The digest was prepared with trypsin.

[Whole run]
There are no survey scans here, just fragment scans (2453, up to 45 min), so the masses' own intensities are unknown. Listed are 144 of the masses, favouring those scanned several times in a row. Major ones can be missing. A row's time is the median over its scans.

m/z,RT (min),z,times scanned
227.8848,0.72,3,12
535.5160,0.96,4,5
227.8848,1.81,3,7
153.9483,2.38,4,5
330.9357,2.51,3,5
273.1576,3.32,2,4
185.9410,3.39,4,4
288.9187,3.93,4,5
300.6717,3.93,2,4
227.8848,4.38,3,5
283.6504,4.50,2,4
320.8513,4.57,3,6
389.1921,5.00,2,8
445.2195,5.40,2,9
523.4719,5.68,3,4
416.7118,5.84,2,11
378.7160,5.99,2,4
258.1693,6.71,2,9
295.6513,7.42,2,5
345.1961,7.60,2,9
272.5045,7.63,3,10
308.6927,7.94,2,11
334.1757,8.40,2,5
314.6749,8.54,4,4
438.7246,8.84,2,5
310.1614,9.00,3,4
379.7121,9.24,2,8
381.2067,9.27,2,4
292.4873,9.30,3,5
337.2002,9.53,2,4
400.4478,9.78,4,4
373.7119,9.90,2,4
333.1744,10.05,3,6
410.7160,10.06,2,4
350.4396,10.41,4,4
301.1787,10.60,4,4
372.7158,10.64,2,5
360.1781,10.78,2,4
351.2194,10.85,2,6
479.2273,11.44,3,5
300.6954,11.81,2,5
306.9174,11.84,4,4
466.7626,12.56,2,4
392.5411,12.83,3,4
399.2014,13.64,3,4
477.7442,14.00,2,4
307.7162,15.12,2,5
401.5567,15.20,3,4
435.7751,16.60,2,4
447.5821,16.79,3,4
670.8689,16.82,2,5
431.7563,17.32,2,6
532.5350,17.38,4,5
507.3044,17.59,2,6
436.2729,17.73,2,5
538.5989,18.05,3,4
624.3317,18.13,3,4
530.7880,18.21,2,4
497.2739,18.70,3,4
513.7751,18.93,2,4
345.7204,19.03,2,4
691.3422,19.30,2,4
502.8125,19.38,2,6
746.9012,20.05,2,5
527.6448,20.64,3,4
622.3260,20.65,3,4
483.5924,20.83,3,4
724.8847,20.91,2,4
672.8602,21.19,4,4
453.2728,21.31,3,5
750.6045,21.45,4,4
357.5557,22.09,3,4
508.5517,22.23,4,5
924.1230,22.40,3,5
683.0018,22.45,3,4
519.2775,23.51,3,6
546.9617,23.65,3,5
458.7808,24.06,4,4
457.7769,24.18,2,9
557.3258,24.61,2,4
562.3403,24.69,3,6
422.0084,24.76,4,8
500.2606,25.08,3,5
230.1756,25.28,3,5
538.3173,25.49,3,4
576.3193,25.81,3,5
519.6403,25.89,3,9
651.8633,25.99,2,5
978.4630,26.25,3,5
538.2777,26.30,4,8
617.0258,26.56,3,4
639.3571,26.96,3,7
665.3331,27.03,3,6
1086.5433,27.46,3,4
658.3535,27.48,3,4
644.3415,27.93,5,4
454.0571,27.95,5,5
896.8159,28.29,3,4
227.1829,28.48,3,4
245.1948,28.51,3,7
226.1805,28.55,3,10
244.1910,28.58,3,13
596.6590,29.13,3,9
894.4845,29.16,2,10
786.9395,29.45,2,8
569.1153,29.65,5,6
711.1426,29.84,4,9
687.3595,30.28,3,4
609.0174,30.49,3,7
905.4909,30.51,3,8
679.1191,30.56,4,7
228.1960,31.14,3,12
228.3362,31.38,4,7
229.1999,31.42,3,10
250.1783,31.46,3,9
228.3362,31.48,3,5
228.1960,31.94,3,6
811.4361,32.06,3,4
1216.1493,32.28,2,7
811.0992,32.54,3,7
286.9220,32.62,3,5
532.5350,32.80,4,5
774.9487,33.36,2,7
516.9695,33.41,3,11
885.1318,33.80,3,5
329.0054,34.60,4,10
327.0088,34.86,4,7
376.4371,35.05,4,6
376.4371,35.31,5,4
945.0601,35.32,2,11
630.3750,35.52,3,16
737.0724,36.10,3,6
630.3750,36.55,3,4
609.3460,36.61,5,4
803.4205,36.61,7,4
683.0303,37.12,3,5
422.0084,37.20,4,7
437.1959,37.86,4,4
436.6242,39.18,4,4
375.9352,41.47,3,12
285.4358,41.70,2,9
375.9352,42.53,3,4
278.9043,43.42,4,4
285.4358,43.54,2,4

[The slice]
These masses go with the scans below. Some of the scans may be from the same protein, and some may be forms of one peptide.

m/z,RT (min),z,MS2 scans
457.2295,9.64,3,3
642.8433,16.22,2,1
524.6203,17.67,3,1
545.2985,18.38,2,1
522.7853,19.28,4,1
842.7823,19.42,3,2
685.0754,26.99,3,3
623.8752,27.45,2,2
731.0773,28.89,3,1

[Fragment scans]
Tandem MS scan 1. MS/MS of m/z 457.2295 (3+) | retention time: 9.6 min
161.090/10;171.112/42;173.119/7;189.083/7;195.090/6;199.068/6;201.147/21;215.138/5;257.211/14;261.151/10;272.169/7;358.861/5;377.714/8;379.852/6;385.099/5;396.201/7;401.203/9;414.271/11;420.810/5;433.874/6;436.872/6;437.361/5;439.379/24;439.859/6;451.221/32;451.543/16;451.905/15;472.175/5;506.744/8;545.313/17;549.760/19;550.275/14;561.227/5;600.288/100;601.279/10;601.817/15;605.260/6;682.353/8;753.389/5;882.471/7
Peptide call: AVTSEEAHGINNK
Conf.: 99%
Peak identities:
161.090/10 <?>;171.112/42 <b2>;173.119/7 <?>;189.083/7 <?>;195.090/6 <?>;199.068/6 <?>;201.147/21 <?>;215.138/5 <?>;257.211/14 <?>;261.151/10 <y2>;272.169/7 <?>;358.861/5 <?>;377.714/8 <?>;379.852/6 <?>;385.099/5 <?>;396.201/7 <?>;401.203/9 <?>;414.271/11 <?>;420.810/5 <?>;433.874/6 <?>;436.872/6 <?>;437.361/5 <?>;439.379/24 <?>;439.859/6 <?>;451.221/32 <parent-H2O^3>;451.543/16 <parent-NH3^3>;451.905/15 <?>;472.175/5 <?>;506.744/8 <?>;545.313/17 <y5>;549.760/19 <y10^2>;550.275/14 <?>;561.227/5 <?>;600.288/100 <y11^2>;601.279/10 <?>;601.817/15 <?>;605.260/6 <?>;682.353/8 <y6>;753.389/5 <y7>;882.471/7 <?>

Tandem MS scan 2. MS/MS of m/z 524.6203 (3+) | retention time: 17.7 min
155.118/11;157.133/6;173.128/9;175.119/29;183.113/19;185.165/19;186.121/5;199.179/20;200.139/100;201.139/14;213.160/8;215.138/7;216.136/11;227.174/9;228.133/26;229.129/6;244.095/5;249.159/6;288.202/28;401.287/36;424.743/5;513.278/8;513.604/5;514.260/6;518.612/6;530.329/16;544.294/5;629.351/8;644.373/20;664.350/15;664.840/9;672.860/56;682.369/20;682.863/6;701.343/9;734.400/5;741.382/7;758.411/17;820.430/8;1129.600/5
Peptide call: NLSKEELNNEILR
Conf.: 99%
Peak identities:
155.118/11 <?>;157.133/6 <?>;173.128/9 <?>;175.119/29 <y1>;183.113/19 <?>;185.165/19 <?>;186.121/5 <?>;199.179/20 <int IL-CO>;200.139/100 <a2>;201.139/14 <?>;213.160/8 <?>;215.138/7 <?>;216.136/11 <int SK>;227.174/9 <int IL>;228.133/26 <b2>;229.129/6 <?>;244.095/5 <int NE>;249.159/6 <?>;288.202/28 <y2>;401.287/36 <y3>;424.743/5 <?>;513.278/8 <?>;513.604/5 <?>;514.260/6 <?>;518.612/6 <parent-H2O^3>;530.329/16 <y4>;544.294/5 <?>;629.351/8 <y10^2>;644.373/20 <y5>;664.350/15 <y11-NH3^2>;664.840/9 <?>;672.860/56 <y11^2>;682.369/20 <?>;682.863/6 <?>;701.343/9 <b6>;734.400/5 <?>;741.382/7 <y6-NH3>;758.411/17 <y6>;820.430/8 <?>;1129.600/5 <y9>

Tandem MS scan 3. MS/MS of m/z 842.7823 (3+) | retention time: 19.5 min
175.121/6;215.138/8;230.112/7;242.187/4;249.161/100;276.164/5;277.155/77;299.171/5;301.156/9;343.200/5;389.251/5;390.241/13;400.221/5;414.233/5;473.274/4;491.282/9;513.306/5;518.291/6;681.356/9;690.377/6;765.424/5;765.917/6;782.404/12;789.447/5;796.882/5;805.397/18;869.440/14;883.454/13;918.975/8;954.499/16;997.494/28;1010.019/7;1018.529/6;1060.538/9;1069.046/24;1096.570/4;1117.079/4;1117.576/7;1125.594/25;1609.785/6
Peptide call: YIITQAVKPSGTGNVNTTYELTR
Conf.: 99%
Peak identities:
175.121/6 <y1>;215.138/8 <int IT>;230.112/7 <int TQ>;242.187/4 <?>;249.161/100 <a2>;276.164/5 <y2>;277.155/77 <b2>;299.171/5 <int QAV>;301.156/9 <?>;343.200/5 <int ITQ>;389.251/5 <y3>;390.241/13 <b3>;400.221/5 <int TQAV>;414.233/5 <int ITQA>;473.274/4 <b4-H2O>;491.282/9 <b4>;513.306/5 <?>;518.291/6 <y4>;681.356/9 <y5>;690.377/6 <b6>;765.424/5 <b15^2>;765.917/6 <?>;782.404/12 <y6>;789.447/5 <b7>;796.882/5 <y15-NH3^2>;805.397/18 <y15^2>;869.440/14 <y16^2>;883.454/13 <y7>;918.975/8 <y17^2>;954.499/16 <y18^2>;997.494/28 <y8>;1010.019/7 <y19-NH3^2>;1018.529/6 <y19^2>;1060.538/9 <b20-H2O^2>;1069.046/24 <y20^2>;1096.570/4 <y9>;1117.079/4 <b21-H2O^2>;1117.576/7 <b21-NH3^2>;1125.594/25 <y21^2>;1609.785/6 <y15>

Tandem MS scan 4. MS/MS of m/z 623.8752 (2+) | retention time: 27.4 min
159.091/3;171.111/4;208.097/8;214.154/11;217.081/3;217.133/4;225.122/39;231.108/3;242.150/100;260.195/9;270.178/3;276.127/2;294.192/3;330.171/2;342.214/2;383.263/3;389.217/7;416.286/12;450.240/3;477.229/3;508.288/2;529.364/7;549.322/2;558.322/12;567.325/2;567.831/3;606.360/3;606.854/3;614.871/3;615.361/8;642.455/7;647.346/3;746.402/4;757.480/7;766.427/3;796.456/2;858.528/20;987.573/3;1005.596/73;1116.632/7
Peptide call: LQFTDILGVIK
Conf.: 99%
Peak identities:
159.091/3 <?>;171.111/4 <int LG>;208.097/8 <?>;214.154/11 <a2>;217.081/3 <int TD>;217.133/4 <?>;225.122/39 <b2-NH3>;231.108/3 <?>;242.150/100 <b2>;260.195/9 <y2>;270.178/3 <?>;276.127/2 <?>;294.192/3 <?>;330.171/2 <?>;342.214/2 <?>;383.263/3 <int ILGV>;389.217/7 <b3>;416.286/12 <y4>;450.240/3 <?>;477.229/3 <?>;508.288/2 <?>;529.364/7 <y5>;549.322/2 <?>;558.322/12 <y10-H2O^2>;567.325/2 <y10^2>;567.831/3 <?>;606.360/3 <?>;606.854/3 <?>;614.871/3 <parent-H2O^2>;615.361/8 <parent-NH3^2>;642.455/7 <y6>;647.346/3 <?>;746.402/4 <?>;757.480/7 <y7>;766.427/3 <?>;796.456/2 <?>;858.528/20 <y8>;987.573/3 <?>;1005.596/73 <y9>;1116.632/7 <y10-NH3>

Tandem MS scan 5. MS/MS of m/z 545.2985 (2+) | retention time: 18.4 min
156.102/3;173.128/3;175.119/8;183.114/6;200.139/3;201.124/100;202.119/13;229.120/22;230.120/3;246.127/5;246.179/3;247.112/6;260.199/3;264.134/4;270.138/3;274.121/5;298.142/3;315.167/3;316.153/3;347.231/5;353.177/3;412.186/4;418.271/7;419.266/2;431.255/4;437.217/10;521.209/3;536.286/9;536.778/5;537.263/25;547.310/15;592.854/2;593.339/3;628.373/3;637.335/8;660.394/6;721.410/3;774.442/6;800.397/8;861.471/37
Peptide call: DISNIEASIK
Conf.: 90%
Peak identities:
156.102/3 <?>;173.128/3 <?>;175.119/8 <?>;183.114/6 <?>;200.139/3 <?>;201.124/100 <a2>;202.119/13 <?>;229.120/22 <b2>;230.120/3 <?>;246.127/5 <?>;246.179/3 <?>;247.112/6 <?>;260.199/3 <y2>;264.134/4 <?>;270.138/3 <?>;274.121/5 <?>;298.142/3 <b3-H2O>;315.167/3 <int ISN>;316.153/3 <b3>;347.231/5 <y3>;353.177/3 <?>;412.186/4 <b4-H2O>;418.271/7 <y4>;419.266/2 <?>;431.255/4 <?>;437.217/10 <?>;521.209/3 <?>;536.286/9 <parent-H2O^2>;536.778/5 <parent-NH3^2>;537.263/25 <?>;547.310/15 <y5>;592.854/2 <?>;593.339/3 <?>;628.373/3 <?>;637.335/8 <?>;660.394/6 <y6>;721.410/3 <?>;774.442/6 <y7>;800.397/8 <?>;861.471/37 <y8>

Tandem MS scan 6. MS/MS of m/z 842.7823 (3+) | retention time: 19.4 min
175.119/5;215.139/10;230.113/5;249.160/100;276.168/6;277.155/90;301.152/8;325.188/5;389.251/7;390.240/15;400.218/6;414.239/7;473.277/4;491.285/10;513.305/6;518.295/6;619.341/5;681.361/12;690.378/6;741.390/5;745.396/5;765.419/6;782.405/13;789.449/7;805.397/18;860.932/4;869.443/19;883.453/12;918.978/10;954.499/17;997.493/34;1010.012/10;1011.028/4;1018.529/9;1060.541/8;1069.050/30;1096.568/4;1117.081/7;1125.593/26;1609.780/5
The same precursor as scan 3 and at about the same time. Shared peaks include that scan's y15, y15^2, y16^2, y17^2, y18^2, y19^2, y20^2 and y21^2.
Peptide call: YIITQAVKPSGTGNVNTTYELTR
Conf.: 99%
Peak identities:
175.119/5 <y1>;215.139/10 <int IT>;230.113/5 <int TQ>;249.160/100 <a2>;276.168/6 <y2>;277.155/90 <b2>;301.152/8 <int TQA>;325.188/5 <?>;389.251/7 <y3>;390.240/15 <b3>;400.218/6 <int TQAV>;414.239/7 <int ITQA>;473.277/4 <b4-H2O>;491.285/10 <b4>;513.305/6 <?>;518.295/6 <y4>;619.341/5 <b5>;681.361/12 <y5>;690.378/6 <b6>;741.390/5 <?>;745.396/5 <?>;765.419/6 <b15^2>;782.405/13 <y6>;789.449/7 <b7>;805.397/18 <y15^2>;860.932/4 <y16-NH3^2>;869.443/19 <y16^2>;883.453/12 <y7>;918.978/10 <y17^2>;954.499/17 <y18^2>;997.493/34 <y8>;1010.012/10 <y19-NH3^2>;1011.028/4 <?>;1018.529/9 <y19^2>;1060.541/8 <b20-H2O^2>;1069.050/30 <y20^2>;1096.568/4 <y9>;1117.081/7 <b21-H2O^2>;1125.593/26 <y21^2>;1609.780/5 <y15>

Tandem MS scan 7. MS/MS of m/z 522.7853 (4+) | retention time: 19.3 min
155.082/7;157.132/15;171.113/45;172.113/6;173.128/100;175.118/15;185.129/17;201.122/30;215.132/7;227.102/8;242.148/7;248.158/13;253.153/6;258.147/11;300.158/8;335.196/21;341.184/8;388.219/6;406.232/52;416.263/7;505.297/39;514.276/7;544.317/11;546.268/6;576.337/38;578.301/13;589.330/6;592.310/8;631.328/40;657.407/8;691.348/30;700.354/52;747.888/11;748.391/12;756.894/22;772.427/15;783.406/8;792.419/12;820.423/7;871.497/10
Peptide call: ESNHTLLLHAGPEIAVASTK
Conf.: 90%
Peak identities:
155.082/7 <int GP>;157.132/15 <int IA-CO>;171.113/45 <int AV>;172.113/6 <?>;173.128/100 <?>;175.118/15 <?>;185.129/17 <int IA>;201.122/30 <?>;215.132/7 <?>;227.102/8 <int PE>;242.148/7 <?>;248.158/13 <y2>;253.153/6 <y5^2>;258.147/11 <int VAS>;300.158/8 <?>;335.196/21 <y3>;341.184/8 <?>;388.219/6 <y4-H2O>;406.232/52 <y4>;416.263/7 <?>;505.297/39 <y5>;514.276/7 <b9-H2O^2>;544.317/11 <?>;546.268/6 <?>;576.337/38 <y6>;578.301/13 <b11-H2O^2>;589.330/6 <?>;592.310/8 <?>;631.328/40 <?>;657.407/8 <?>;691.348/30 <b13-H2O^2>;700.354/52 <b13^2>;747.888/11 <b14-H2O^2>;748.391/12 <b14-NH3^2>;756.894/22 <b14^2>;772.427/15 <?>;783.406/8 <b15-H2O^2>;792.419/12 <b15^2>;820.423/7 <?>;871.497/10 <?>

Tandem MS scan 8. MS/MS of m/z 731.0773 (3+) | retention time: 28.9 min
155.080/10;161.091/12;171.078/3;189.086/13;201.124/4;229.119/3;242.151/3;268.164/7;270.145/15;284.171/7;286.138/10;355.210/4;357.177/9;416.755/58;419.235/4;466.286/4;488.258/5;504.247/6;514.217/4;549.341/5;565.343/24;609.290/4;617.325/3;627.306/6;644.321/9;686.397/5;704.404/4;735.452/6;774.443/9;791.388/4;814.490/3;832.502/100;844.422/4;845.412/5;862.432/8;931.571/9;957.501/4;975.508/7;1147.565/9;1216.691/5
Peptide call: TSVENIFAIGDIVPGLPLAHK
Conf.: 99%
Peak identities:
155.080/10 <int PG>;161.091/12 <a2>;171.078/3 <b2-H2O>;189.086/13 <b2>;201.124/4 <int VE-CO>;229.119/3 <int VE>;242.151/3 <int AIG>;268.164/7 <int PGL>;270.145/15 <b3-H2O>;284.171/7 <y2>;286.138/10 <int IGD>;355.210/4 <y3>;357.177/9 <int ENI>;416.755/58 <y8^2>;419.235/4 <?>;466.286/4 <y9^2>;488.258/5 <?>;504.247/6 <int ENIF>;514.217/4 <b5-NH3>;549.341/5 <int PGLPLA>;565.343/24 <y5>;609.290/4 <?>;617.325/3 <?>;627.306/6 <b6-NH3>;644.321/9 <b6>;686.397/5 <?>;704.404/4 <?>;735.452/6 <y7>;774.443/9 <y15^2>;791.388/4 <b7>;814.490/3 <?>;832.502/100 <y8>;844.422/4 <b8-H2O>;845.412/5 <b8-NH3>;862.432/8 <b8>;931.571/9 <y9>;957.501/4 <b9-H2O>;975.508/7 <b9>;1147.565/9 <b11>;1216.691/5 <y12>

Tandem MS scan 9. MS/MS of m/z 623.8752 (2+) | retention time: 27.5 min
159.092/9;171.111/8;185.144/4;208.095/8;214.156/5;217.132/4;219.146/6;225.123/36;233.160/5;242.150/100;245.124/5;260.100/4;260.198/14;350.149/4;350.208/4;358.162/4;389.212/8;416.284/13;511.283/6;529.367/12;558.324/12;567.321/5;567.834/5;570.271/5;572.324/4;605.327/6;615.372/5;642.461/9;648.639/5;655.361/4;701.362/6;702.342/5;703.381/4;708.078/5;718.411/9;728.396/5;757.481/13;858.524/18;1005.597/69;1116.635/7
The same precursor as scan 4 and at about the same time. The peaks in common include that scan's y2, y4, y5, y6, y7, y8, y9 and y10^2.
Peptide call: LQFTDILGVIK
Conf.: 99%
Peak identities:
159.092/9 <?>;171.111/8 <int LG>;185.144/4 <?>;208.095/8 <?>;214.156/5 <a2>;217.132/4 <?>;219.146/6 <?>;225.123/36 <b2-NH3>;233.160/5 <?>;242.150/100 <b2>;245.124/5 <?>;260.100/4 <?>;260.198/14 <y2>;350.149/4 <?>;350.208/4 <?>;358.162/4 <?>;389.212/8 <b3>;416.284/13 <y4>;511.283/6 <?>;529.367/12 <y5>;558.324/12 <y10-H2O^2>;567.321/5 <y10^2>;567.834/5 <?>;570.271/5 <?>;572.324/4 <?>;605.327/6 <?>;615.372/5 <parent-NH3^2>;642.461/9 <y6>;648.639/5 <?>;655.361/4 <?>;701.362/6 <b6-NH3>;702.342/5 <?>;703.381/4 <?>;708.078/5 <?>;718.411/9 <?>;728.396/5 <?>;757.481/13 <y7>;858.524/18 <y8>;1005.597/69 <y9>;1116.635/7 <y10-NH3>

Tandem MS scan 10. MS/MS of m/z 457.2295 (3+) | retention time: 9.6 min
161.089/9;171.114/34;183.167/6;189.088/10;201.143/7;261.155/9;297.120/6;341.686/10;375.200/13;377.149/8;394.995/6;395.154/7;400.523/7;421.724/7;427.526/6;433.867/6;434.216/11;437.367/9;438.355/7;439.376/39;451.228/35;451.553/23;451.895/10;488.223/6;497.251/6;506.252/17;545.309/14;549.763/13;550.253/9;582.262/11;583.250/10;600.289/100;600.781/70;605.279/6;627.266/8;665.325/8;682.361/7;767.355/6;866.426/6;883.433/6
The same precursor as scan 1 and at about the same time. Recurring here: scan 1's b2, y2, y5, y6, y10^2 and y11^2.
Peptide call: AVTSEEAHGINNK
Conf.: 99%
Peak identities:
161.089/9 <?>;171.114/34 <b2>;183.167/6 <?>;189.088/10 <int TS>;201.143/7 <?>;261.155/9 <y2>;297.120/6 <?>;341.686/10 <y6^2>;375.200/13 <y3>;377.149/8 <?>;394.995/6 <?>;395.154/7 <?>;400.523/7 <?>;421.724/7 <?>;427.526/6 <?>;433.867/6 <?>;434.216/11 <?>;437.367/9 <?>;438.355/7 <?>;439.376/39 <?>;451.228/35 <parent-H2O^3>;451.553/23 <parent-NH3^3>;451.895/10 <?>;488.223/6 <?>;497.251/6 <?>;506.252/17 <y9^2>;545.309/14 <y5>;549.763/13 <y10^2>;550.253/9 <?>;582.262/11 <?>;583.250/10 <?>;600.289/100 <y11^2>;600.781/70 <?>;605.279/6 <?>;627.266/8 <?>;665.325/8 <y6-NH3>;682.361/7 <y6>;767.355/6 <?>;866.426/6 <?>;883.433/6 <?>

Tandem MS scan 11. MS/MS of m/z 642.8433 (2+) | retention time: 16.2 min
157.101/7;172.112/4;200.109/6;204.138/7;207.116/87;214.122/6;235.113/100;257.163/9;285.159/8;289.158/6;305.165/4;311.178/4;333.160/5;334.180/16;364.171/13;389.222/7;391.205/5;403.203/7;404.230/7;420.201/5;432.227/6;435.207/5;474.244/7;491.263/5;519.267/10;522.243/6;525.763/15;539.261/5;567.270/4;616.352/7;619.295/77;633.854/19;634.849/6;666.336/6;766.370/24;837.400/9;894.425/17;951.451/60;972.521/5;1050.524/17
Peptide call: QAINELNINQK
Conf.: 90%
Peak identities:
157.101/7 <?>;172.112/4 <?>;200.109/6 <?>;204.138/7 <?>;207.116/87 <?>;214.122/6 <?>;235.113/100 <?>;257.163/9 <y2-H2O>;285.159/8 <?>;289.158/6 <?>;305.165/4 <?>;311.178/4 <?>;333.160/5 <?>;334.180/16 <?>;364.171/13 <?>;389.222/7 <y3>;391.205/5 <?>;403.203/7 <?>;404.230/7 <?>;420.201/5 <?>;432.227/6 <?>;435.207/5 <?>;474.244/7 <?>;491.263/5 <?>;519.267/10 <?>;522.243/6 <?>;525.763/15 <?>;539.261/5 <?>;567.270/4 <?>;616.352/7 <y5>;619.295/77 <?>;633.854/19 <parent-H2O^2>;634.849/6 <?>;666.336/6 <?>;766.370/24 <b7-NH3>;837.400/9 <?>;894.425/17 <?>;951.451/60 <?>;972.521/5 <y8>;1050.524/17 <?>

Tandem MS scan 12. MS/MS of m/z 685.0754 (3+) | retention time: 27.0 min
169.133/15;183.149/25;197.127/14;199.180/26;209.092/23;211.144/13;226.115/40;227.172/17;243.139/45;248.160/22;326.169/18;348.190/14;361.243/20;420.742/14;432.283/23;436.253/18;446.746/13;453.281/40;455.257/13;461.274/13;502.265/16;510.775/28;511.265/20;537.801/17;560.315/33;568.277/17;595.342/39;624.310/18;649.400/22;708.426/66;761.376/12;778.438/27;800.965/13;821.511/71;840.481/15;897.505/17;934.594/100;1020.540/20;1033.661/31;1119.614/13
Peptide call: NKPLPVENQVLIIYALTK
Conf.: 99%
Peak identities:
169.133/15 <int PV-CO>;183.149/25 <int PL-CO>;197.127/14 <int PV>;199.180/26 <int LI-CO>;209.092/23 <?>;211.144/13 <int PL>;226.115/40 <b2-NH3>;227.172/17 <int LI>;243.139/45 <?>;248.160/22 <y2>;326.169/18 <int PVE>;348.190/14 <int IYA>;361.243/20 <y3>;420.742/14 <?>;432.283/23 <y4>;436.253/18 <b4-NH3>;446.746/13 <b8^2>;453.281/40 <b4>;455.257/13 <int NQVL>;461.274/13 <int IIYA>;502.265/16 <b9-NH3^2>;510.775/28 <b9^2>;511.265/20 <?>;537.801/17 <?>;560.315/33 <b10^2>;568.277/17 <?>;595.342/39 <y5>;624.310/18 <?>;649.400/22 <b6>;708.426/66 <y6>;761.376/12 <?>;778.438/27 <b7>;800.965/13 <y14^2>;821.511/71 <y7>;840.481/15 <?>;897.505/17 <?>;934.594/100 <y8>;1020.540/20 <b9>;1033.661/31 <y9>;1119.614/13 <b10>

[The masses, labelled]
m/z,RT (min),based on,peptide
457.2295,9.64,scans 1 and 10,AVTSEEAHGINNK
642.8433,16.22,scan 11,QAINELNINQK
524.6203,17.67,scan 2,NLSKEELNNEILR
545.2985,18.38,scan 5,DISNIEASIK
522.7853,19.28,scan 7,ESNHTLLLHAGPEIAVASTK
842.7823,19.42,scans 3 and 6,YIITQAVKPSGTGNVNTTYELTR
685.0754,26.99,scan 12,NKPLPVENQVLIIYALTK
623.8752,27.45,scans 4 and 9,LQFTDILGVIK
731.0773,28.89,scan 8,TSVENIFAIGDIVPGLPLAHK